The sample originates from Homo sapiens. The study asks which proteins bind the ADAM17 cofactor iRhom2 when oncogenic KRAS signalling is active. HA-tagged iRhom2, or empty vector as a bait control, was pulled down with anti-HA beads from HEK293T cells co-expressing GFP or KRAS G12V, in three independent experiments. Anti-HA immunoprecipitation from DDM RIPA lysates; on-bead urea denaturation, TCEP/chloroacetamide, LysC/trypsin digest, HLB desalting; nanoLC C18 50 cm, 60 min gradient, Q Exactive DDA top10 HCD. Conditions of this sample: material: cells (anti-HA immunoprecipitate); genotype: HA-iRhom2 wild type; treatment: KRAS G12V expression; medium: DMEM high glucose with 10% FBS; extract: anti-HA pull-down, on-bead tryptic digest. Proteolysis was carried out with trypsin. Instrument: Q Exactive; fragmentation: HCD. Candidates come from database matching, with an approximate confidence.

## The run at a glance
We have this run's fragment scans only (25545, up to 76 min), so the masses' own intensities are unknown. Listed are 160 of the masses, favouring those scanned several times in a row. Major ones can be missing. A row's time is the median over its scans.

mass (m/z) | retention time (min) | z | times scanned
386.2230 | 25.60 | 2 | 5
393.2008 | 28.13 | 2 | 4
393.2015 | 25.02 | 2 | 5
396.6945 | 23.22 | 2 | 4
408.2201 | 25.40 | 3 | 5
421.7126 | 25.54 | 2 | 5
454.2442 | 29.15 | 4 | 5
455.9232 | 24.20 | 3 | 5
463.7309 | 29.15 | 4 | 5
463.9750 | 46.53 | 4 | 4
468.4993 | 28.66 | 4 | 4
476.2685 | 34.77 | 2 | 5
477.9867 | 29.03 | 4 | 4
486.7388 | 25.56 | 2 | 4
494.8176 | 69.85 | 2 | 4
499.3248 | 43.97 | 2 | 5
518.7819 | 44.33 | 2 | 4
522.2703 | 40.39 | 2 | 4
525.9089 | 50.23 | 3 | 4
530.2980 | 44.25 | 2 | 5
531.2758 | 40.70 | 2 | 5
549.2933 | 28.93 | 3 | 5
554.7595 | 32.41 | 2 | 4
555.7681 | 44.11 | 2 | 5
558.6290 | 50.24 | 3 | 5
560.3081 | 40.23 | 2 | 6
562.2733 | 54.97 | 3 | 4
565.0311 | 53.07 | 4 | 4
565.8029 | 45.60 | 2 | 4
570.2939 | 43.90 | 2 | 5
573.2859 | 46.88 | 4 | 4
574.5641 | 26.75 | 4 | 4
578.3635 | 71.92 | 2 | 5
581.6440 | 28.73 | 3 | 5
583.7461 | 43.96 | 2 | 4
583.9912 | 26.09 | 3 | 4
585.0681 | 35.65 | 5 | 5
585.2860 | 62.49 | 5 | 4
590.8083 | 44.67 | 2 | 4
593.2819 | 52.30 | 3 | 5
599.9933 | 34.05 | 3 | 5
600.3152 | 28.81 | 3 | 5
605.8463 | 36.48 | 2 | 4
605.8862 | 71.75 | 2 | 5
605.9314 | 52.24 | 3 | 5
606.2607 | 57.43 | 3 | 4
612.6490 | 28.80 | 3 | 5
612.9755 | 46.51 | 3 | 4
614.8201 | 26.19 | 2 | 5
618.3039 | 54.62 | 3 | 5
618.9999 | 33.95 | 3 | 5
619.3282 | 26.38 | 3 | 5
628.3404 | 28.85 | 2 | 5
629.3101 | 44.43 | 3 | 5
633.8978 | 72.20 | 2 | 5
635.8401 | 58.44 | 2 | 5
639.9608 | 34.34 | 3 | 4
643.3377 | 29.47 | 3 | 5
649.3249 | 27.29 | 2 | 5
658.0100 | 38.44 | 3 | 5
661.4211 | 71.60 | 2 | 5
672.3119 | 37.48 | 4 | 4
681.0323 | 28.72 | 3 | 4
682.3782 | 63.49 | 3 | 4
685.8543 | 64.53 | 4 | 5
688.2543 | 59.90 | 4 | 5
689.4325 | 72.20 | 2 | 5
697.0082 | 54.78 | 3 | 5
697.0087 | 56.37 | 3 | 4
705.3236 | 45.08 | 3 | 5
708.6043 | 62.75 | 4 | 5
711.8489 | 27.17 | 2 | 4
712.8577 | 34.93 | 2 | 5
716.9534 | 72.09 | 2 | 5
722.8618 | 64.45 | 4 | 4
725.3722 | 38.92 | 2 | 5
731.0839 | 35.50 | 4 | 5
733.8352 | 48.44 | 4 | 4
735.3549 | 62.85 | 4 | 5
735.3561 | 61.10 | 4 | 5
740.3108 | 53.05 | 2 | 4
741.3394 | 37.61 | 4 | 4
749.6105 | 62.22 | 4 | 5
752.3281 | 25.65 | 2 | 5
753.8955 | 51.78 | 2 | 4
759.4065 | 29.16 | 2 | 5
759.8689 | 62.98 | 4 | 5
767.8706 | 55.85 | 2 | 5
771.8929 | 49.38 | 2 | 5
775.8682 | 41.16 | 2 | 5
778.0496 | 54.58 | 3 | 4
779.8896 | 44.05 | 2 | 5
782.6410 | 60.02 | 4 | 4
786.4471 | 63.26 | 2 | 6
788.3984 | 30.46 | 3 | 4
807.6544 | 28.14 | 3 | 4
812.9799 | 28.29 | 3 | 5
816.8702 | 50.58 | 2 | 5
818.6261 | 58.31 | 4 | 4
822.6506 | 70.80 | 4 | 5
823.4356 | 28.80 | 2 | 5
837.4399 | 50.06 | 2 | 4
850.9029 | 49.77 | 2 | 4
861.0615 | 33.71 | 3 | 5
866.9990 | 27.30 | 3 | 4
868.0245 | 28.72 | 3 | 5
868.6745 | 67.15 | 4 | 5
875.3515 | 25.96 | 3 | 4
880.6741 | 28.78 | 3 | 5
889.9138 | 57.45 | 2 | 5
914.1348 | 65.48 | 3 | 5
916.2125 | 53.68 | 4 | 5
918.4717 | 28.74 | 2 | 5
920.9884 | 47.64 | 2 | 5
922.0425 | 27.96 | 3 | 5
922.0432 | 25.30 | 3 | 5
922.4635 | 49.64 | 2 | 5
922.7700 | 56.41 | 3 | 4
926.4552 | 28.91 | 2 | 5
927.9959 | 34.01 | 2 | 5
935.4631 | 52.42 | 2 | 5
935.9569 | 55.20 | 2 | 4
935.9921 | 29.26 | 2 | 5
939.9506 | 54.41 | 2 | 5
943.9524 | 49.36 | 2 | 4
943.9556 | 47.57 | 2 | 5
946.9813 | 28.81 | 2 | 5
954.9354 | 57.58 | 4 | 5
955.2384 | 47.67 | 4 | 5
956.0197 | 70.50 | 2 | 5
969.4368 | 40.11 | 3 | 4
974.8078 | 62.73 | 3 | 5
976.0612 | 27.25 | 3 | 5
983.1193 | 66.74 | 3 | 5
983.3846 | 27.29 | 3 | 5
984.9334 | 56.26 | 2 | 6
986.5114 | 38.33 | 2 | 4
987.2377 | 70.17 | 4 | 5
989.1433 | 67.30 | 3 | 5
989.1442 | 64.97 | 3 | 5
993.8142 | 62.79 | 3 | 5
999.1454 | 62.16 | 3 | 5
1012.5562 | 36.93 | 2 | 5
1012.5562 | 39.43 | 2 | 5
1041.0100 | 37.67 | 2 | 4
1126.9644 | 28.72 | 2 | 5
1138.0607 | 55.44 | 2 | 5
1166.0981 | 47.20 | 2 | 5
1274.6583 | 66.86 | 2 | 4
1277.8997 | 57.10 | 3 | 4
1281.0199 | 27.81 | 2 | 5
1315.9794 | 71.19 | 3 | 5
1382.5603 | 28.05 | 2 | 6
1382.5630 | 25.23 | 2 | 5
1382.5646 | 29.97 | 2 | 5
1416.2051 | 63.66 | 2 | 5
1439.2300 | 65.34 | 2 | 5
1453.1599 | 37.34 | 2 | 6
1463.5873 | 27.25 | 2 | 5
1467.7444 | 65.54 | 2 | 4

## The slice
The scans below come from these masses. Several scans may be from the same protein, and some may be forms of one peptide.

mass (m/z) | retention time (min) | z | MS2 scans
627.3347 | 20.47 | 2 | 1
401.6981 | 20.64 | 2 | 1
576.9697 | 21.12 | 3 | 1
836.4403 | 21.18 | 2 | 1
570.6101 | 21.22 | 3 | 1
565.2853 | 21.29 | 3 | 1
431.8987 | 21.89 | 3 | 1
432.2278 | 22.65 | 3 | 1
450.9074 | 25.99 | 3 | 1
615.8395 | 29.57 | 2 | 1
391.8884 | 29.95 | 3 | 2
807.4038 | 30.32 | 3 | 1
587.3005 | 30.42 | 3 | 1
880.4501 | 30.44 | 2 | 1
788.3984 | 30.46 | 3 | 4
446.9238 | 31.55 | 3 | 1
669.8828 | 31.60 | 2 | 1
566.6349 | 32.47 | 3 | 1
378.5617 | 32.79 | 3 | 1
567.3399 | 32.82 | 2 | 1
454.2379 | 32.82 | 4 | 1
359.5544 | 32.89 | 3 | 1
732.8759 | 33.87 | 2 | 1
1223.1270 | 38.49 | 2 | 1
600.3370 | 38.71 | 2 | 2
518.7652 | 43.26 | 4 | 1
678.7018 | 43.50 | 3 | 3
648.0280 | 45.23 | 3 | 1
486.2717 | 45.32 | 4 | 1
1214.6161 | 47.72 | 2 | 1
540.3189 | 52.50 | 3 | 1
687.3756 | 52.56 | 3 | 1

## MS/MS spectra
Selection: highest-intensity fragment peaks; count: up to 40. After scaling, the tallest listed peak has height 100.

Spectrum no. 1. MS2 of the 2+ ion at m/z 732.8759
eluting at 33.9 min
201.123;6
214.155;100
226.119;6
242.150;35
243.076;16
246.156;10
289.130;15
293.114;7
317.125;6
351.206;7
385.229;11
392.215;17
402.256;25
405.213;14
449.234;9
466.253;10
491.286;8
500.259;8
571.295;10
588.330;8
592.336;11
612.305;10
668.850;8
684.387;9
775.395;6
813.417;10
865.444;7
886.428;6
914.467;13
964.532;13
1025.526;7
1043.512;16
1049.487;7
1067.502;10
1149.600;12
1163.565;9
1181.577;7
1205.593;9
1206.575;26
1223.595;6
Labelled peaks: y3 +ARR = 402.256, y5 +AD = 588.330, y6^2 +L = 351.206, y8^2 +TE = 466.253, y10 +YE = 1223.595, y10^2 = 612.305, y11^2 +L = 668.850, b2 +[Carbamidomethyl]-AL = 242.150, b3 +Y = 405.213, y3-NH3 = 385.229, y4-NH3 = 500.259, y5-NH3 = 571.295, y6-NH3 = 684.387, y7-NH3 = 813.417, y8-NH3 = 914.467, y9-NH3 = 1043.512, y10-H2O = 1205.593, y10-NH3 = 1206.575, a2 = 214.155, int YE = 293.114
Proposed sequence: [Carbamidomethyl]-ALYETELADARR (strong)

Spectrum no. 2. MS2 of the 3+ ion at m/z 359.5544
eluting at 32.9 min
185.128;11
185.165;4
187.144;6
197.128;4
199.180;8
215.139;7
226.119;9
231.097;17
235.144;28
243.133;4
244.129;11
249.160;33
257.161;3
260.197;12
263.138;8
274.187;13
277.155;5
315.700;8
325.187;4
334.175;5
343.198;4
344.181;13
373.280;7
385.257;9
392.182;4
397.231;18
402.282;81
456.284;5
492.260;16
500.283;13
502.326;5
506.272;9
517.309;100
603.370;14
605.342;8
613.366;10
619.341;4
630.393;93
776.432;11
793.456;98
Labelled peaks: y2 +VR = 274.187, y3 +K = 402.282, y4 +D = 517.309, y5 +I = 630.393, y5^2 = 315.700, y6 +Y = 793.456, y6^2 = 397.231, b2 +LA = 185.128, y2-NH3 = 257.161, y3-NH3 = 385.257, y4-NH3 = 500.283, y5-NH3 = 613.366, y6-NH3 = 776.432, int VY-CO = 235.144, int DK = 244.129, int YI-CO = 249.160, int VY = 263.138, int YI = 277.155, int AVY = 334.175, int DKV = 343.198, int YID = 392.182, int IDKV = 456.284
Proposed sequence: LAVYIDKVR (very strong)

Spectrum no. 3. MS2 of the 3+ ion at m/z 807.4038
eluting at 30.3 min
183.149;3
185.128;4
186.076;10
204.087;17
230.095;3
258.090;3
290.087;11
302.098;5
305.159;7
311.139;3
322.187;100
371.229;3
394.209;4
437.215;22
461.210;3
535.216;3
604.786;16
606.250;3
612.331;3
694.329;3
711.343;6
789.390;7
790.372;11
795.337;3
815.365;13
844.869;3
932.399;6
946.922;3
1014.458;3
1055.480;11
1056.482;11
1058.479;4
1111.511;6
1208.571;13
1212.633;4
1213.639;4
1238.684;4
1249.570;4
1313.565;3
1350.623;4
Labelled peaks: y5 = 461.210, y9 = 815.365, y11 +AQ = 1014.458, y12 +P = 1111.511, y13 +P = 1208.571, y13^2 = 604.786, b8 = 711.343, b13 = 1212.633, b3-H2O = 322.187, int PPAQ = 394.209, b13 iso1 = 1213.639
Proposed sequence: [Carbamidomethyl]-GPKGEGAGPPPPLPPAQPGAEGGGDR (very weak); alternatively GPK[Carbamidomethyl]GEGAGPPPPLPPAQPGAEGGGDR (very weak)

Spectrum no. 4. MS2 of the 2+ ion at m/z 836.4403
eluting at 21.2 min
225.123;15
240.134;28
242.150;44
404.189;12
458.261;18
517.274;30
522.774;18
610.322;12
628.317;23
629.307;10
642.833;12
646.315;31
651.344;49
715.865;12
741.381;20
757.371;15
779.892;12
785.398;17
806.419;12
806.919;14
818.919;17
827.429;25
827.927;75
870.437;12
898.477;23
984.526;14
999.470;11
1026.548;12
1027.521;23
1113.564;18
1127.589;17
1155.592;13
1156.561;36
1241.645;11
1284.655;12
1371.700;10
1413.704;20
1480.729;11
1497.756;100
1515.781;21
Labelled peaks: y3 +NDR = 404.189, y4 +L = 517.274, y5 +E = 646.315, y8^2 +ELR = 522.774, y10^2 +KE = 651.344, y11^2 +E = 715.865, y12^2 +Q = 779.892, b2 +LQ = 242.150, b6 = 757.371, b8 +LR = 1026.548, b9 +E = 1155.592, b12 +LND = 1497.756, y6-NH3 = 785.398, y7-NH3 = 898.477, y8-NH3 = 1027.521, y9-NH3 = 1156.561, y10-NH3 = 1284.655, y10-NH3^2 = 642.833, y11-NH3 = 1413.704, b2-NH3 = 225.123, b5-H2O = 610.322, b12-NH3 = 1480.729, p-H2O^2 = 827.429, p-NH3^2 = 827.927
Proposed sequence: LQEKEELRELNDR (very strong)

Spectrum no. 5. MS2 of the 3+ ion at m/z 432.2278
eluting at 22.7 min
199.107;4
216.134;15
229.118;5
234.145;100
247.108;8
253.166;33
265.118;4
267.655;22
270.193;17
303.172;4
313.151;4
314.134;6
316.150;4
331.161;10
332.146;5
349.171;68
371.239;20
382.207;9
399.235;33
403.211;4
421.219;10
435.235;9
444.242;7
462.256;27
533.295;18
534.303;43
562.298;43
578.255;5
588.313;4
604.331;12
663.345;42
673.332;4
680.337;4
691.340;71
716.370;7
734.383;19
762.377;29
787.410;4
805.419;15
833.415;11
Labelled peaks: y2 +SK = 234.145, y3 +N[Deamidated] = 349.171, y4 +L = 462.256, y5 +A = 533.295, y6 +A = 604.331, b2 +LR = 270.193, b3 +E = 399.235, b4 +Y = 562.298, b5 +E = 691.340, b6 +A = 762.377, b7 +A = 833.415, y2-H2O = 216.134, y3-H2O = 331.161, y3-NH3 = 332.146, y4-H2O = 444.242, b2-NH3 = 253.166, b3-NH3 = 382.207, b5-H2O = 673.332, a3 = 371.239, a4 = 534.303, a5 = 663.345, a6 = 734.383, a7 = 805.419, int LN[Deamidated] = 229.118, int LN[Deamidated]S = 316.150, int REYE = 578.255
Proposed sequence: LREYEAALN[Deamidated]SK (very strong)

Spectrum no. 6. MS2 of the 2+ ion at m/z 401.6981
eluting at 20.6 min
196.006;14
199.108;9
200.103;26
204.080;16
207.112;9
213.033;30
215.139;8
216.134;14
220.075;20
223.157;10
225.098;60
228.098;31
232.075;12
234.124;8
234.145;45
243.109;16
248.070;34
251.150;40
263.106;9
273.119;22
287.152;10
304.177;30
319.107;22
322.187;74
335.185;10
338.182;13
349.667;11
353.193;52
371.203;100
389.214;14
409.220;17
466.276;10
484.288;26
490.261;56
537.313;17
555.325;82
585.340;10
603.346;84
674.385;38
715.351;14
Labelled peaks: y2 +SK = 234.145, y3 +H = 371.203, y4 +I = 484.288, y5 +A = 555.325, y6 +C[Carbamidomethyl] = 715.351, b2 +SC[Carbamidomethyl] = 248.070, b3 +A = 319.107, y2-H2O = 216.134, y3-H2O = 353.193, y4-H2O = 466.276, y5-H2O = 537.313, y6-NH3^2 = 349.667, a2 = 220.075, int AIH = 322.187, int IHS = 338.182, int AIHS = 409.220
Proposed sequence: SC[Carbamidomethyl]AIHSK (very strong)

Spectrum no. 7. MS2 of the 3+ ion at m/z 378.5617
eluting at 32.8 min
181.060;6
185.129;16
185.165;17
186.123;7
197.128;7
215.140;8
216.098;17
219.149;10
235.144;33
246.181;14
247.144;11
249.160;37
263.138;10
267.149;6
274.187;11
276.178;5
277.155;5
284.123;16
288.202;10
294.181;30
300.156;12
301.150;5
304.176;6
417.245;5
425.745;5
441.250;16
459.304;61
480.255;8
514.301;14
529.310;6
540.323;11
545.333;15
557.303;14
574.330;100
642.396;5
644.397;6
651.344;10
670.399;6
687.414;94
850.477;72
Relative to scan 2, the neutral mass is about 57.02 Da heavier. The peaks in common include that scan's b2 and y2. Moved by the same mass, divided by the ion's charge: that scan's y3 to 459.304, y4 to 574.330, y5 to 687.414, y6 to 850.477, y6^2 to 425.745.
Labelled peaks: y2 +VR = 274.187, y3 +K[Carbamidomethyl] = 459.304, y4 +D = 574.330, y5 +I = 687.414, y6 +Y = 850.477, y6^2 = 425.745, b2 +LA = 185.129, y4-NH3 = 557.303, int VY-CO = 235.144, int YI-CO = 249.160, int VY = 263.138, int YI = 277.155, int DK[Carbamidomethyl] = 301.150
Proposed sequence: LAVYIDK[Carbamidomethyl]VR (moderate)

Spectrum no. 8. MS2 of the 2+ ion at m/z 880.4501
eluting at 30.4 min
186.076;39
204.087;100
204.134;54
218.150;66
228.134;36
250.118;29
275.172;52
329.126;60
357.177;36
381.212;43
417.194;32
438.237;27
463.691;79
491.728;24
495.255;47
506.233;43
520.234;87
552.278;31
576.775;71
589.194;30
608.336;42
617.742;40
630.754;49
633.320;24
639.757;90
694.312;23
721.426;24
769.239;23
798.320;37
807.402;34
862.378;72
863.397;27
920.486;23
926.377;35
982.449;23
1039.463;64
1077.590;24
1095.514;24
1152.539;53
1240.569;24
Labelled peaks: y2 +AK = 218.150, y3 +Y = 381.212, y4 +N = 495.255, y5 +L = 608.336, y6 +L = 721.426, y9 +DQL = 1077.590, b3 +C[Carbamidomethyl]K[Carbamidomethyl]A = 417.194, b6 +EHD = 798.320, b7 +Q = 926.377, b7^2 = 463.691, b8 +L = 1039.463, b8^2 = 520.234, b9 +L = 1152.539, b9^2 = 576.775, b10^2 +L = 633.320, b2-NH3 = 329.126, int LN = 228.134, int DQL = 357.177
Proposed sequence: C[Carbamidomethyl]K[Carbamidomethyl]AEHDQLLLNYAK (moderate)

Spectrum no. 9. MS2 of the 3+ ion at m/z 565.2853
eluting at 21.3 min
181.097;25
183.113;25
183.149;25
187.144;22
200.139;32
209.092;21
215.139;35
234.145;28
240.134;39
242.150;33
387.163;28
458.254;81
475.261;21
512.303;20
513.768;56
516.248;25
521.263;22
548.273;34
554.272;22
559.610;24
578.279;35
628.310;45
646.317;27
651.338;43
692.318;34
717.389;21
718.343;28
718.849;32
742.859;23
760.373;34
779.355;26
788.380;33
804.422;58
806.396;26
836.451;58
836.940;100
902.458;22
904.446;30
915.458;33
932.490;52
Relative to scan 4, the neutral mass is about 21.97 Da heavier. The peaks in common include scan 4's b2, y5 and y10^2. Moved by the same mass: that scan's b6 to 779.355.
Labelled peaks: y5 = 646.317, y7^2 +LR = 458.254, y10^2 +KEE = 651.338, b2 +LQ = 242.150, b4 +E[Cation:Na]K = 521.263, b6 +EE = 779.355, b12^2 = 760.373, y3-NH3 = 387.163, y5-H2O = 628.310, y8-H2O^2 = 513.768, y11-NH3^2 = 718.343, p-NH3^3 = 559.610, y11-NH3^2 iso1 = 718.849
Proposed sequence: LQEKEELRELNDR with a sodium ion in place of a proton (+21.982 Da); the site is not settled (strong)

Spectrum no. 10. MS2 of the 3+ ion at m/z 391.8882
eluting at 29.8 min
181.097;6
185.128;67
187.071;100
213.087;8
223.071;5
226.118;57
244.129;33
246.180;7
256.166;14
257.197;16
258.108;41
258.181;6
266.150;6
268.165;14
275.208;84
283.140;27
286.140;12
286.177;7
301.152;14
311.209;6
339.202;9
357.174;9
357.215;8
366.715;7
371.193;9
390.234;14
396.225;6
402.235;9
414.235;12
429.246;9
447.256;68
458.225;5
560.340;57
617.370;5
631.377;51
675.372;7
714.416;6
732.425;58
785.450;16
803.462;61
Labelled peaks: y2 +KK = 275.208, y3 +D = 390.234, y4 +G = 447.256, y5 +L = 560.340, y6 +A = 631.377, y7 +T = 732.425, y7^2 = 366.715, y8 +A = 803.462, y8^2 = 402.235, b2 +DA = 187.071, b3 +A = 258.108, b4 +L = 371.193, y2-H2O = 257.197, y2-NH3 = 258.181, y4-H2O = 429.246, y7-H2O = 714.416, y8-H2O = 785.450, int AL = 185.128, int DK = 244.129, int AAL = 256.166, int LAT-H2O = 268.165, int LGD = 286.140, int LAT = 286.177, int GDK = 301.152, int ALGD = 357.174, int ALAT = 357.215, int LGDK = 414.235
Proposed sequence: DAALATALGDKK (very strong)

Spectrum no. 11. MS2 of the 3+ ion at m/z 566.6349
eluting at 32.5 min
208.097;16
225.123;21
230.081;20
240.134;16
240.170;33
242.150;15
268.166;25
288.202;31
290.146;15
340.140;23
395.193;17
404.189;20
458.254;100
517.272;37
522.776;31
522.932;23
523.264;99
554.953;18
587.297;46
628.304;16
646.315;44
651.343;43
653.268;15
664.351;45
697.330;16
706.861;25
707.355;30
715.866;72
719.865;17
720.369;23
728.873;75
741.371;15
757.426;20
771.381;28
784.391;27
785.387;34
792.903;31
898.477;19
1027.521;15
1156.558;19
Labelled peaks: -
Proposed sequence: no confident match

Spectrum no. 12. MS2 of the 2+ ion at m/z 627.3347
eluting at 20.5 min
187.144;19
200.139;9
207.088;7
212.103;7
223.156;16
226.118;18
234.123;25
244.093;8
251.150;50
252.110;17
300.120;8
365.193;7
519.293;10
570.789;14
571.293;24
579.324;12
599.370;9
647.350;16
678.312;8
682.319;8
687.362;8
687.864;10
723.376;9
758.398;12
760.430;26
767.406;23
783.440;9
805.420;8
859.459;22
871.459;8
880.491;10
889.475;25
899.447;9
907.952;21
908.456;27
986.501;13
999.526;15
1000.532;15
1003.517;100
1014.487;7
Labelled peaks: y5 = 519.293, y6 +Q = 647.350, y7 +L = 760.430, y8 +E = 889.475, y9 +N = 1003.517, y10^2 +H = 570.789, b2 +LH = 251.150, b3 +N = 365.193, y8-H2O = 871.459, y9-NH3 = 986.501, a2 = 223.156, int NE = 244.093, int HN = 252.110
Proposed sequence: LHNELQSGSLR (very strong)

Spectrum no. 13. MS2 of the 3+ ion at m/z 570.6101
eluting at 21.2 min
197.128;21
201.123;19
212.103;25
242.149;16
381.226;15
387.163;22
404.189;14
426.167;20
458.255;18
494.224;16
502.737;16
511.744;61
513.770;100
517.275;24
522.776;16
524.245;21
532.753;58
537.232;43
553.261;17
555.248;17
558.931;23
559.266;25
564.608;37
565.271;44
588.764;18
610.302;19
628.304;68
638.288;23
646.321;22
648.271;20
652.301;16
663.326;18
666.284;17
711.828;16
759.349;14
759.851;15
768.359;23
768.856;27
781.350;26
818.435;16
Compared with scan 4, the neutral mass is about 37.94 Da heavier. Recurring here: that scan's b2, y3, y4, y5 and y8^2.
Labelled peaks: y3 +NDR = 404.189, y4 +L = 517.275, y5 +E = 646.321, y7^2 +LR = 458.255, y8^2 +E = 522.776, b2 +LQ = 242.149, b4 +E[Cation:Ca]K = 537.232, b5 +E = 666.284, b8^2 +ELR = 532.753, b12^2 = 768.359, y3-NH3 = 387.163, y5-H2O = 628.304, y8-H2O^2 = 513.770, b5-H2O = 648.271, b8-NH3^2 = 524.245, b9-NH3^2 = 588.764, b12-H2O^2 = 759.349, b12-NH3^2 = 759.851, a5 = 638.288, p-H2O^3 = 564.608, b12^2 iso1 = 768.856
Proposed sequence: LQEKEELRELNDR plus a calcium ion in place of two protons (+37.947 Da), site not determined (strong)

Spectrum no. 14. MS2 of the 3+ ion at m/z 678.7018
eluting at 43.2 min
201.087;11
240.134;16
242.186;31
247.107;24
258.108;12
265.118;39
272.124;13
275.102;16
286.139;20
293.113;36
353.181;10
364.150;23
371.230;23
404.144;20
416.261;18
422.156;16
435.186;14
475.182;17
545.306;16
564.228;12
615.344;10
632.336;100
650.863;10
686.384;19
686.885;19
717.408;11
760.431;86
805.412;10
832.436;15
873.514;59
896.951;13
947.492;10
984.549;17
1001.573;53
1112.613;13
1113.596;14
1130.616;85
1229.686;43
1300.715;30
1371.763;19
Labelled peaks: y3 +QIR = 416.261, y4 +E = 545.306, y5 +S = 632.336, y6 +K = 760.431, y7 +L = 873.514, y8 +Q = 1001.573, y9 +E = 1130.616, y10 +V = 1229.686, y10^2 = 615.344, y11 +A = 1300.715, y11^2 = 650.863, y12 +A = 1371.763, y12^2 = 686.384, y14^2 +YE = 832.436, y15^2 +E = 896.951, b2 +LK = 242.186, b3 +E = 371.230, b7 = 805.412, y8-NH3 = 984.549, y9-H2O = 1112.613, y9-NH3 = 1113.596, int EA = 201.087, int EQ = 258.108, int EY-CO = 265.118, int EAA = 272.124, int EY-H2O = 275.102, int EY = 293.113, int YEA = 364.150, int EYE-H2O = 404.144, int EYE = 422.156, int YEAA = 435.186, y12^2 iso1 = 686.885
Proposed sequence: LKEYEAAVEQLKSEQIR (very strong)

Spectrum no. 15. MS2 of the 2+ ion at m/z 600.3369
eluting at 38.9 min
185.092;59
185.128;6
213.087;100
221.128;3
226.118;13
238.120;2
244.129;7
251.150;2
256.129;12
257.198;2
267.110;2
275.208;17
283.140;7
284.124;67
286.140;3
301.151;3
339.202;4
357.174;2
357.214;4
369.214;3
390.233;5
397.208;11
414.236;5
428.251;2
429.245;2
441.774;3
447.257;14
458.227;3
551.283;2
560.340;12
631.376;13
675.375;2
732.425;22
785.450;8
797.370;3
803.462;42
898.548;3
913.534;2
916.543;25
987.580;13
Compared with scan 10, the neutral mass is about 26.02 Da heavier. Recurring here: that scan's y2, y3, y4, y5, y6, y7 and y8. Shifted by that mass: that scan's b2 to 213.087, b3 to 284.124, b4 to 397.208.
Labelled peaks: y2 +KK = 275.208, y3 +D = 390.233, y4 +G = 447.257, y5 +L = 560.340, y6 +A = 631.376, y7 +T = 732.425, y8 +A = 803.462, y9 +L = 916.543, y10 +A = 987.580, b2 +[Delta:H(2)C(2)]-DA = 213.087, b3 +A = 284.124, b4 +L = 397.208, y2-H2O = 257.198, y4-H2O = 429.245, y8-H2O = 785.450, b6-H2O = 551.283, a2 = 185.092, a3 = 256.129, a4 = 369.214, int AL = 185.128, int DK = 244.129, int LGD = 286.140, int GDK = 301.151, int ALGD = 357.174, int ALAT = 357.214, int LGDK = 414.236
Proposed sequence: [Delta:H(2)C(2)]-DAALATALGDKK (strong)

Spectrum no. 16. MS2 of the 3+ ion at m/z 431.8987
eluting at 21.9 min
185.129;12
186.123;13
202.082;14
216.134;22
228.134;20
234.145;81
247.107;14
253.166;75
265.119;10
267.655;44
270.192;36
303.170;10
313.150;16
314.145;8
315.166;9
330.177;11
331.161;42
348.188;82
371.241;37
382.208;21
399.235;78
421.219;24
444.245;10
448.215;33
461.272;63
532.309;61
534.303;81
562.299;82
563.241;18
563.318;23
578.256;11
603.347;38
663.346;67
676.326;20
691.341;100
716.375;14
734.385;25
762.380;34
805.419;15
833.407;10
Compared with scan 5, the neutral mass is about 0.99 Da lighter. Shared peaks include that scan's b2, b3, b4, b5, b6 and y2. Shifted by that mass: that scan's y3 to 348.188, y4 to 461.272, y5 to 532.309, y6 to 603.347.
Labelled peaks: y2 +SK = 234.145, y3 +N = 348.188, y4 +L = 461.272, y5 +A = 532.309, y6 +A = 603.347, b2 +LR = 270.192, b3 +E = 399.235, b4 +Y = 562.299, b5 +E = 691.341, b6 +A = 762.380, y2-H2O = 216.134, y3-H2O = 330.177, y3-NH3 = 331.161, y4-NH3 = 444.245, b2-NH3 = 253.166, b3-NH3 = 382.208, a3 = 371.241, a4 = 534.303, a5 = 663.346, a6 = 734.385, int AL = 185.129, int NS = 202.082, int LN = 228.134, int LNS = 315.166, int REYE = 578.256
Proposed sequence: LREYEAALNSK (very strong)

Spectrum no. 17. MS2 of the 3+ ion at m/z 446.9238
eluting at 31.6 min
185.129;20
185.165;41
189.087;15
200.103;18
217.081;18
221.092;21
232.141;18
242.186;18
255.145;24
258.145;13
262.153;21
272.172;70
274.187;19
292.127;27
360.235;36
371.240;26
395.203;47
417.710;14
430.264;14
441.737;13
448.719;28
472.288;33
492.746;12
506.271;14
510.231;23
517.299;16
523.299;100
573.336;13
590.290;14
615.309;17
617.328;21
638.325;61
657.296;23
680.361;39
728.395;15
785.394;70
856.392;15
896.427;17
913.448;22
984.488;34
Labelled peaks: y3 +GRK = 360.235, y4 +Y = 523.299, y4^2 = 262.153, y5 +D = 638.325, y6 +F = 785.394, y7 +Q = 913.448, y8 +A = 984.488, y8^2 = 492.746, b2 +LK = 242.186, y4-NH3 = 506.271, y7-NH3 = 896.427, y7-NH3^2 = 448.719, int LA = 185.129, int AQ = 200.103, int YG = 221.092
Proposed sequence: LKLAQFDYGRK (very strong)

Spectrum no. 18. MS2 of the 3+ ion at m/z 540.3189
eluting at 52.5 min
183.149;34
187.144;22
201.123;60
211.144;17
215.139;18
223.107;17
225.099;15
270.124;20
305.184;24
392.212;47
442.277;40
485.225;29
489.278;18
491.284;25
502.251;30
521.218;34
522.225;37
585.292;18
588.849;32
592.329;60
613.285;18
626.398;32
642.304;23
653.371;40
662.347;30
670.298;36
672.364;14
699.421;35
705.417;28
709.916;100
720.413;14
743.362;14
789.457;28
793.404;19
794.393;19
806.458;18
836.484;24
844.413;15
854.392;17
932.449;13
Labelled peaks: y4 = 489.278, y6 +PI = 699.421, y7 +H = 836.484, y10^2 +ALR = 588.849, y11^2 +E = 653.371, y12^2 +L = 709.916, b2 +TV = 201.123
Proposed sequence: TVLEALRHPIQVSR (strong)

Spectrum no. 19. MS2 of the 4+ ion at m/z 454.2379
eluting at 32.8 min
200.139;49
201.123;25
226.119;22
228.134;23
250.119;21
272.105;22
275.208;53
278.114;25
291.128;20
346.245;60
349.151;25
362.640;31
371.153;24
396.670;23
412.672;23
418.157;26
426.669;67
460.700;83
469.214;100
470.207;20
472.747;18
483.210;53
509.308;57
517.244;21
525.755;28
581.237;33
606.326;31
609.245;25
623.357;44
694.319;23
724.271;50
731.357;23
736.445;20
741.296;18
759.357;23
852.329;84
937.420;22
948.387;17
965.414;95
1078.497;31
Labelled peaks: y2 +KK = 275.208, y3 +A = 346.245, y4 +Y = 509.308, y5 +N = 623.357, b2 +C[Pyro-carbamidomethyl]K = 272.105, b5 +AEH = 609.245, b6 +D = 724.271, b6^2 = 362.640, b7 +Q = 852.329, b7^2 = 426.669, b8 +L = 965.414, b8^2 = 483.210, b9 +L = 1078.497, y5-NH3 = 606.326, b7-NH3^2 = 418.157, b8-NH3 = 948.387, a8 = 937.420, int KA = 200.139, int LN = 228.134, int NY-CO = 250.119, int NY = 278.114, int NYA = 349.151
Proposed sequence: C[Pyro-carbamidomethyl]KAEHDQLLLNYAKK (moderate)

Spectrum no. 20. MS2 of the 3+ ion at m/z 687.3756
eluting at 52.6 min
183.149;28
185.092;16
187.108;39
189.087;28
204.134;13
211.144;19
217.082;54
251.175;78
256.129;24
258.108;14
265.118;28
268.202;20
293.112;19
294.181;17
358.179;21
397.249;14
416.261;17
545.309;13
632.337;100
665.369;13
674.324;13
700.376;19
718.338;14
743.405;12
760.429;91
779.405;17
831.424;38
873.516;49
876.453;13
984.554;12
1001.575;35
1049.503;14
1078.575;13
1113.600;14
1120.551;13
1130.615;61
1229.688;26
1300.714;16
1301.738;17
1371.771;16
Against scan 14, the neutral mass is about 26.02 Da heavier. The peaks in common include scan 14's y5, y6, y7, y8, y9, y10, y11 and y12. Moved by the same mass: scan 14's b2 to 268.202, b3 to 397.249, b7 to 831.424.
Labelled peaks: y3 +QIR = 416.261, y4 +E = 545.309, y5 +S = 632.337, y6 +K = 760.429, y7 +L = 873.516, y8 +Q = 1001.575, y9 +E = 1130.615, y10 +V = 1229.688, y11 +A = 1300.714, y12 +A = 1371.771, b2 +[Delta:H(2)C(2)]-LK = 268.202, b3 +E = 397.249, b7 = 831.424, y6-NH3 = 743.405, y8-NH3 = 984.554, y9-NH3 = 1113.600, b2-NH3 = 251.175, int SE-CO = 189.087, int SE = 217.082, int EQ = 258.108, int EY-CO = 265.118, int EY = 293.112
Proposed sequence: [Delta:H(2)C(2)]-LKEYEAAVEQLKSEQIR (strong)

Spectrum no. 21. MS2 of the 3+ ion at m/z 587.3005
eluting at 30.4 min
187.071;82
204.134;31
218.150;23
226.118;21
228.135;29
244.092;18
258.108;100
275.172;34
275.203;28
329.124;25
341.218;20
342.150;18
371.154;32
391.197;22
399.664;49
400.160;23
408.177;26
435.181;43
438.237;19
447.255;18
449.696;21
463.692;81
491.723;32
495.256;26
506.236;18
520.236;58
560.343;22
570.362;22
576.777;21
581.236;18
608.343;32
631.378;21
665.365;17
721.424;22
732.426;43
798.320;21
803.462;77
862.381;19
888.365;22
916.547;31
Labelled peaks: y2 +AK = 218.150, y4 +NY = 495.256, y5 +L = 608.343, y6 +L = 721.424, b5^2 = 342.150, b6 +D = 798.320, b6^2 = 399.664, b7^2 +Q = 463.692, b8^2 +L = 520.236, b9^2 +L = 576.777, b2-NH3 = 329.124, int LLN = 341.218, int LNY = 391.197
Proposed sequence: C[Carbamidomethyl]K[Carbamidomethyl]AEHDQLLLNYAK (weak); alternatively [Carbamidomethyl]-C[Carbamidomethyl]KAEHDQLLLNYAK (very weak); alternatively C[Carbamidomethyl]KAEH[Carbamidomethyl]DQLLLNYAK (very weak)

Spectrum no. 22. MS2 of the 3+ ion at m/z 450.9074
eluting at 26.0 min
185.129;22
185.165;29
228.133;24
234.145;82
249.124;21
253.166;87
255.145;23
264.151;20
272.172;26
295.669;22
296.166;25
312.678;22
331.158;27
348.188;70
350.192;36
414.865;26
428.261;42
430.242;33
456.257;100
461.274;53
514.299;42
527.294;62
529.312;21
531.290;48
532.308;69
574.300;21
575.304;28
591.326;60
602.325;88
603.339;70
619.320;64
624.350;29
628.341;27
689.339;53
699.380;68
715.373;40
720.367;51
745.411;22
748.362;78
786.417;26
Labelled peaks: y2 +SK = 234.145, y3 +N = 348.188, y4 +L = 461.274, y5 +A = 532.308, b3 +LRE[Carbamidomethyl] = 456.257, b4 +Y = 619.320, b5 +E = 748.362, y3-NH3 = 331.158, y5-H2O = 514.299, b2-NH3 = 253.166, a3 = 428.261, a4 = 591.326, a5 = 720.367, int AL = 185.129, int LN = 228.133
Proposed sequence: LRE[Carbamidomethyl]YEAALNSK (weak); alternatively [Carbamidomethyl]-LREYEAALNSK (very weak)

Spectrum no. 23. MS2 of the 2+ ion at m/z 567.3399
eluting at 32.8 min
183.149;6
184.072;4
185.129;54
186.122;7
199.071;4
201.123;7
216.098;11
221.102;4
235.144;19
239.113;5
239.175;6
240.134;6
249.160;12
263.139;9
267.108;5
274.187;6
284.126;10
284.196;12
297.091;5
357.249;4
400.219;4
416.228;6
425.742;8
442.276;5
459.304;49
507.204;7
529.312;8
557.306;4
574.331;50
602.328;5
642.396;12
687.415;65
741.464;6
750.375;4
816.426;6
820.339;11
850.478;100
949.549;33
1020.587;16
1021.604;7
Relative to scan 2, this peptide measures about 57.02 Da heavier. The peaks in common include scan 2's b2 and y2. Moved by the same mass, divided by the ion's charge: that scan's y3 to 459.304, y4 to 574.331, y5 to 687.415, y6 to 850.478, y6^2 to 425.742.
Labelled peaks: y2 +VR = 274.187, y3 +K[Carbamidomethyl] = 459.304, y4 +D = 574.331, y5 +I = 687.415, y6 +Y = 850.478, y6^2 = 425.742, y7 +V = 949.549, y8 +A = 1020.587, b2 +LA = 185.129, b3 +V = 284.196, y3-NH3 = 442.276, y4-NH3 = 557.306, int VY-CO = 235.144, int VY = 263.139, int DK[Carbamidomethyl]V = 400.219
Proposed sequence: LAVYIDK[Carbamidomethyl]VR (moderate)

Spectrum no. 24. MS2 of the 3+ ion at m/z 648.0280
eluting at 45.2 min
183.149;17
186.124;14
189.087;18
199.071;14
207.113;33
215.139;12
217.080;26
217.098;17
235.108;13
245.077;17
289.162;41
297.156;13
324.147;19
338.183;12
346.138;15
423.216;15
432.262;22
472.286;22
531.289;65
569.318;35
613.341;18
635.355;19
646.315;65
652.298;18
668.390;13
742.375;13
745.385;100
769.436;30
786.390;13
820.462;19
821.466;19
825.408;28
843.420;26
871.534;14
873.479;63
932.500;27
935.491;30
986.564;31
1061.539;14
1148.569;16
Labelled peaks: y2 +NR = 289.162, y4 +LE = 531.289, y5 +D = 646.315, y6 +V = 745.385, y7 +K = 873.479, y8 +L = 986.564, b1 +[Carbamidomethyl]-K = 186.124, b6 = 742.375, b7 +T = 843.420, b2-NH3 = 297.156, b7-H2O = 825.408, int TL = 215.139, int DE = 245.077
Proposed sequence: [Carbamidomethyl]-KQLADETLLKVDLENR (weak); alternatively K[Carbamidomethyl]QLADETLLKVDLENR (weak)

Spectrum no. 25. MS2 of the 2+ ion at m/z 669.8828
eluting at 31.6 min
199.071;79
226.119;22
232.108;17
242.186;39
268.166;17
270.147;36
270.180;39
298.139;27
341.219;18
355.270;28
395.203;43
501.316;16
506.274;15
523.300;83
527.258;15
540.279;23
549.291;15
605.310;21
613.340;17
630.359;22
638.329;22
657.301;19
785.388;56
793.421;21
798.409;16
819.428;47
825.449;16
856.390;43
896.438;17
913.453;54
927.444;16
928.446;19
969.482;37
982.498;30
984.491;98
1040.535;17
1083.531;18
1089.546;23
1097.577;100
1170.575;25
Same neutral mass as scan 17, in a different charge state and at about the same time. The peaks in common include that scan's b2, y4, y5, y6, y7 and y8.
Labelled peaks: y4 = 523.300, y5 +D = 638.329, y6 +F = 785.388, y7 +Q = 913.453, y8 +A = 984.491, y9 +L = 1097.577, y9^2 = 549.291, y10^2 +K = 613.340, b2 +LK = 242.186, b3 +L = 355.270, y4-NH3 = 506.274, y7-NH3 = 896.438, y9-H2O^2 = 540.279
Proposed sequence: LKLAQFDYGRK (very strong)

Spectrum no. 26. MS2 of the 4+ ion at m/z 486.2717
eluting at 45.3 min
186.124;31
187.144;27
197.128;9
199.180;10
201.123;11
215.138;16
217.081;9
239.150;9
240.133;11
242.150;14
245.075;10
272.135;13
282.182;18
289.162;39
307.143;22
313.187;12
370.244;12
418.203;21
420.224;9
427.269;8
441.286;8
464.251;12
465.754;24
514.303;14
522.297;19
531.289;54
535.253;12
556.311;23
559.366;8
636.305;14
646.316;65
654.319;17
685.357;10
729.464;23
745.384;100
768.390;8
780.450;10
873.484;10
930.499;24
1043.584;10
Labelled peaks: y2 +NR = 289.162, y3 +E = 418.203, y4 +L = 531.289, y5 +D = 646.316, y6 +V = 745.384, y7 +K[Carbamidomethyl] = 930.499, y7^2 = 465.754, y8 +L = 1043.584, y8^2 = 522.297, b3 +KQL = 370.244, b4 +A = 441.286, b5 +D = 556.311, b6 +E = 685.357, y2-NH3 = 272.135, b2-H2O = 239.150, b2-NH3 = 240.133, b7-H2O = 768.390, int TL-CO = 187.144, int TL-H2O = 197.128, int TL = 215.138, int DE-CO = 217.081, int QL = 242.150, int DE = 245.075, int QLA = 313.187
Proposed sequence: KQLADETLLK[Carbamidomethyl]VDLENR (strong)

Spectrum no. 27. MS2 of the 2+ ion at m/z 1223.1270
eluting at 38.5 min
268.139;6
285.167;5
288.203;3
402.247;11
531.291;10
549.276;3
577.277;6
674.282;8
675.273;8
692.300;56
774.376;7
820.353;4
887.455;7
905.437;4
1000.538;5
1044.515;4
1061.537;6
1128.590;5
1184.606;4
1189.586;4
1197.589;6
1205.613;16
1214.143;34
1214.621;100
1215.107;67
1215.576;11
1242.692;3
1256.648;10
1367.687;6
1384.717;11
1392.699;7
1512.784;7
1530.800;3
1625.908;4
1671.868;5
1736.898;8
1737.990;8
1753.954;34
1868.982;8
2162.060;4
Labelled peaks: y2 +LR = 288.203, y3 +N = 402.247, y4 +E = 531.291, y6 +NE = 774.376, y7 +L = 887.455, y8 +L = 1000.538, y9 +Q = 1128.590, y10 +Q = 1256.648, y11 +Q = 1384.717, y12 +K = 1512.784, y13 +L = 1625.908, y14 +Q = 1753.954, y15 +D = 1868.982, b2 +QR = 285.167, b4 +YE = 577.277, b5 +D = 692.300, b6 +Q = 820.353, b8 +LK = 1061.537, b9 +Q = 1189.586, b13 = 1671.868, y11-NH3 = 1367.687, y14-NH3 = 1736.898, b2-NH3 = 268.139, b5-H2O = 674.282, b5-NH3 = 675.273, b8-NH3 = 1044.515, a4 = 549.276, p-H2O^2 = 1214.143, p-NH3^2 = 1214.621
Proposed sequence: QRYEDQLKQQQLLNEENLR (very strong)

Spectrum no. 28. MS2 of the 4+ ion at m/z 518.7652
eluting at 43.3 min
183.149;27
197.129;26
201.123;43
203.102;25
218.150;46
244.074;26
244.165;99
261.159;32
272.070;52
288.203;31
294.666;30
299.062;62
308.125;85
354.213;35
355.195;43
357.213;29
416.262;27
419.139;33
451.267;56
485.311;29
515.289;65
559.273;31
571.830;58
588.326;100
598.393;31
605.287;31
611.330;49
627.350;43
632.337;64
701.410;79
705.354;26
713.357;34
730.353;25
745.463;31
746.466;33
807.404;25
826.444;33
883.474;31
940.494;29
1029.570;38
Labelled peaks: y2 +IR = 288.203, y3 +Q = 416.262, y5 +SE = 632.337, y12^2 = 705.354
Proposed sequence: LKEYEAAVEQLKSEQIR plus a calcium ion in place of two protons (+37.947 Da), site not determined (weak)

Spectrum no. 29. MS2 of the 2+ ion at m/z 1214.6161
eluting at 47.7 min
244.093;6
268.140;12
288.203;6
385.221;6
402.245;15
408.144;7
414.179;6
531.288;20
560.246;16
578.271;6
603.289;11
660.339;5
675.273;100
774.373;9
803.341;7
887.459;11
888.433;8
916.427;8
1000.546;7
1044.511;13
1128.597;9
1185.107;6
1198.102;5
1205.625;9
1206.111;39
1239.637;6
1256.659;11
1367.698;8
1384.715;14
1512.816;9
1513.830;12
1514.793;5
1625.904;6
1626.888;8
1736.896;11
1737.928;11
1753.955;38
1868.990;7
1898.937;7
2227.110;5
Compared with scan 27, this peptide measures about 17.02 Da lighter. Recurring here: scan 27's y8, y9, y10, y11, y12, y13, y14 and y15. Moved by the same mass: scan 27's b2 to 268.140, b4 to 560.246, b5 to 675.273, b6 to 803.341, b8 to 1044.511.
Labelled peaks: y2 +LR = 288.203, y3 +N = 402.245, y4 +E = 531.288, y5 +E = 660.339, y6 +N = 774.373, y7 +L = 887.459, y8 +L = 1000.546, y9 +Q = 1128.597, y10 +Q = 1256.659, y11 +Q = 1384.715, y12 +K = 1512.816, y13 +L = 1625.904, y14 +Q = 1753.955, y15 +D = 1868.990, b2 +[Gln->pyro-Glu]-QR = 268.140, b4 +YE = 560.246, b5 +D = 675.273, b6 +Q = 803.341, b7 +L = 916.427, b8 +K = 1044.511, y3-NH3 = 385.221, y10-NH3 = 1239.637, y11-NH3 = 1367.698, b3-NH3 = 414.179, b9-NH3^2 = 578.271, p-NH3^2 = 1206.111, int DQ = 244.093, y12 iso1 = 1513.830
Proposed sequence: [Gln->pyro-Glu]-QRYEDQLKQQQLLNEENLR (very strong)

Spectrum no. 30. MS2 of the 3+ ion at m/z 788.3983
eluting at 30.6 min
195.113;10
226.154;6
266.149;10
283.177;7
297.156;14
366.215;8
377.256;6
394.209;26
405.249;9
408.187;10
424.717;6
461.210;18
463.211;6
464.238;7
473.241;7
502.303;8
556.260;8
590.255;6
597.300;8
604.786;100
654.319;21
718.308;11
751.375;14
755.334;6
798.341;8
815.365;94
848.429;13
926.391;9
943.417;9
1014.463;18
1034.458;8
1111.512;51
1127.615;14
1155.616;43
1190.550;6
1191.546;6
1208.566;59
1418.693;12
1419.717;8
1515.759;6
Labelled peaks: y5 = 461.210, y6 +E = 590.255, y8 +GA = 718.308, y9 +P = 815.365, y9^2 = 408.187, y10 +Q = 943.417, y11 +A = 1014.463, y12 +P = 1111.512, y12^2 = 556.260, y13 +P = 1208.566, y13^2 = 604.786, y15 +PL = 1418.693, y16 +P = 1515.759, b3 +GPK = 283.177, b7 = 597.300, b8 +G = 654.319, b9 +P = 751.375, b10 +P = 848.429, b10^2 = 424.717, b11^2 +P = 473.241, b13 +PL = 1155.616, y9-NH3 = 798.341, y10-NH3 = 926.391, y10-H2O^2 = 463.211, y13-H2O = 1190.550, y13-NH3 = 1191.546, b3-NH3 = 266.149, b11-H2O^2 = 464.238, a13 = 1127.615, int PP = 195.113, int PK = 226.154, int PAQ = 297.156, int PPAQ = 394.209, int PPPL = 405.249, int PPPPL = 502.303
Proposed sequence: GPKGEGAGPPPPLPPAQPGAEGGGDR (very strong)

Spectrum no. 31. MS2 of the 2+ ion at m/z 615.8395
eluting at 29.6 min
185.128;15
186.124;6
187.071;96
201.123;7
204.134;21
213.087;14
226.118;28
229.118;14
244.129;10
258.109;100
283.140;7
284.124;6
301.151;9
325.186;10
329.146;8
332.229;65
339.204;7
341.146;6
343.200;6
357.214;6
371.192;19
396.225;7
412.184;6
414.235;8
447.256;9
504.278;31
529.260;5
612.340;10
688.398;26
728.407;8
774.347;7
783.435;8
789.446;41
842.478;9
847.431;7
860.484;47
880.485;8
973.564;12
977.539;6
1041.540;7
Compared with scan 10, the neutral mass is about 57.02 Da heavier. Recurring here: that scan's b2, b3 and b4. Moved by the same mass: scan 10's y2 to 332.229, y3 to 447.256, y4 to 504.278, y6 to 688.398, y7 to 789.446.
Labelled peaks: y1 +K[Carbamidomethyl] = 204.134, y2 +K = 332.229, y3 +D = 447.256, y4 +G = 504.278, y6 +AL = 688.398, y7 +T = 789.446, y8 +A = 860.484, y9 +L = 973.564, b2 +DA = 187.071, b3 +A = 258.109, b4 +L = 371.192, y1-H2O = 186.124, y8-H2O = 842.478, a4 = 343.200, int AL = 185.128, int DK = 244.129, int GDK = 301.151, int ALAT = 357.214, int LGDK = 414.235
Proposed sequence: DAALATALGDKK[Carbamidomethyl] (weak); alternatively DAALATALGDK[Carbamidomethyl]K (very weak)

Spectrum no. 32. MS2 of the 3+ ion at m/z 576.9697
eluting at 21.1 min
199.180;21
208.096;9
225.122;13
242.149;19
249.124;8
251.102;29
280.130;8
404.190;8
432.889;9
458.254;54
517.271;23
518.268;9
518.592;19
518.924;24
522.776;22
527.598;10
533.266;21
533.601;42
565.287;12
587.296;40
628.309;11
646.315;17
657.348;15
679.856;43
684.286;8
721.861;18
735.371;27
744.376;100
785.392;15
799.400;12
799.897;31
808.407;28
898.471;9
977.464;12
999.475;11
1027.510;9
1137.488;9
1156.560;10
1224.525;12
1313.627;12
Against scan 4, this peptide measures about 57.02 Da heavier. Shared peaks include scan 4's b2, y3, y4, y5 and y8^2. Shifted by that mass, divided by the ion's charge: scan 4's y10^2 to 679.856, y11^2 to 744.376, y12^2 to 808.407.
Labelled peaks: y3 +NDR = 404.190, y4 +L = 517.271, y5 +E = 646.315, y7^2 +LR = 458.254, y8^2 +E = 522.776, y9^2 +E = 587.296, y10^2 +K[Carbamidomethyl] = 679.856, y11^2 +E = 744.376, y12^2 +Q = 808.407, b2 +LQ = 242.149, y5-H2O = 628.309, y6-NH3 = 785.392, y7-NH3 = 898.471, y8-NH3 = 1027.510, y9-NH3 = 1156.560, y11-H2O^2 = 735.371, y12-H2O^2 = 799.400, y12-NH3^2 = 799.897, b2-NH3 = 225.122
Proposed sequence: LQEK[Carbamidomethyl]EELRELNDR (strong)

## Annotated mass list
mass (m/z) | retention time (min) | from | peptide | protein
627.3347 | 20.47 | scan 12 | LHNELQSGSLR | RRP12
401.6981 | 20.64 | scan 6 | SC[Carbamidomethyl]AIHSK | RPS26 (or a close relative)
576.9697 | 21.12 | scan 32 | LQEK[Carbamidomethyl]EELRELNDR | LMNB1 (or a close relative)
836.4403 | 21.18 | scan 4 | LQEKEELRELNDR | LMNB1 (or a close relative)
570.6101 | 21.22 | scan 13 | LQEKEELRELNDR with a calcium ion in place of two protons (+37.947 Da); the site is not settled | LMNB1 (or a close relative)
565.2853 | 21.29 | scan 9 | LQEKEELRELNDR + a sodium ion in place of a proton (+21.982 Da) (site open) | LMNB1 (or a close relative)
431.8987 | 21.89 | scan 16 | LREYEAALNSK | LMNB1
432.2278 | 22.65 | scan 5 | LREYEAALN[Deamidated]SK | LMNB1
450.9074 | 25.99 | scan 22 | LRE[Carbamidomethyl]YEAALNSK (only a guess) | LMNB1, if the peptide is right
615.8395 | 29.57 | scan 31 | DAALATALGDKK[Carbamidomethyl] (uncertain) | LMNB1, if the peptide is right
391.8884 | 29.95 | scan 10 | DAALATALGDKK | LMNB1
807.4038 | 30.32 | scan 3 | [Carbamidomethyl]-GPKGEGAGPPPPLPPAQPGAEGGGDR (only a guess) | ATAD3A (or a close relative), if the peptide is right
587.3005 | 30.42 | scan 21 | C[Carbamidomethyl]K[Carbamidomethyl]AEHDQLLLNYAK (uncertain) | LMNB1, if the peptide is right
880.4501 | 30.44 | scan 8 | C[Carbamidomethyl]K[Carbamidomethyl]AEHDQLLLNYAK (uncertain) | LMNB1, if the peptide is right
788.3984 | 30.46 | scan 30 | GPKGEGAGPPPPLPPAQPGAEGGGDR | ATAD3A (or a close relative)
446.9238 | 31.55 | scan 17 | LKLAQFDYGRK | ATAD3A (or a close relative)
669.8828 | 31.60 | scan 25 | LKLAQFDYGRK | ATAD3A (or a close relative)
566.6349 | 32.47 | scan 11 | no label | -
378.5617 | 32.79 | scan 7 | LAVYIDK[Carbamidomethyl]VR (uncertain) | LMNB1, if the peptide is right
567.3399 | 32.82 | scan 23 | LAVYIDK[Carbamidomethyl]VR (uncertain) | LMNB1, if the peptide is right
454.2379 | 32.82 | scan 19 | C[Pyro-carbamidomethyl]KAEHDQLLLNYAKK (uncertain) | LMNB1, if the peptide is right
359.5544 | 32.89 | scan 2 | LAVYIDKVR | LMNB1
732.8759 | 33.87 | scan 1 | [Carbamidomethyl]-ALYETELADARR | LMNB1
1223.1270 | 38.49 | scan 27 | QRYEDQLKQQQLLNEENLR | ATAD3A (or a close relative)
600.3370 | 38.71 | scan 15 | [Delta:H(2)C(2)]-DAALATALGDKK | LMNB1
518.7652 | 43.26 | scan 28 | LKEYEAAVEQLKSEQIR and a calcium ion in place of two protons (+37.947 Da), position not fixed by the fragments (only a guess) | ATAD3A (or a close relative), if the peptide is right
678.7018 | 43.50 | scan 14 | LKEYEAAVEQLKSEQIR | ATAD3A (or a close relative)
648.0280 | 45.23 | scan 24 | [Carbamidomethyl]-KQLADETLLKVDLENR (site uncertain) | LMNB1
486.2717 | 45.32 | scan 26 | KQLADETLLK[Carbamidomethyl]VDLENR | LMNB1
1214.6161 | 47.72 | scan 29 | [Gln->pyro-Glu]-QRYEDQLKQQQLLNEENLR | ATAD3A (or a close relative)
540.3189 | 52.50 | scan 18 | TVLEALRHPIQVSR | ATAD3A (or a close relative)
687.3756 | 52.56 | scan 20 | [Delta:H(2)C(2)]-LKEYEAAVEQLKSEQIR | ATAD3A (or a close relative)

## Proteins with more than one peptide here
- Scans 1, 2, 4, 5, 9, 10, 13, 15, 16, 24, 26 and 32: 6 peptides of Lamin-B1 (LMNB1, P20700). These scans cover residues 30-51, 80-91, 135-157 and 182-197 of its 586 residues. 1 of the peptides could also come from a close relative. Scans 7, 8, 19, 21, 22, 23 and 31 may belong here too.
- Scans 14, 17, 18, 20, 25, 27, 29 and 30: 5 peptides of ATPase family AAA domain-containing protein 3A (ATAD3A, Q9NVI7). These scans cover residues 10-35, 93-109, 139-157, 292-305 and 504-514 of its 586 residues. Each could also come from a close relative. Scans 3 and 28 may belong here too.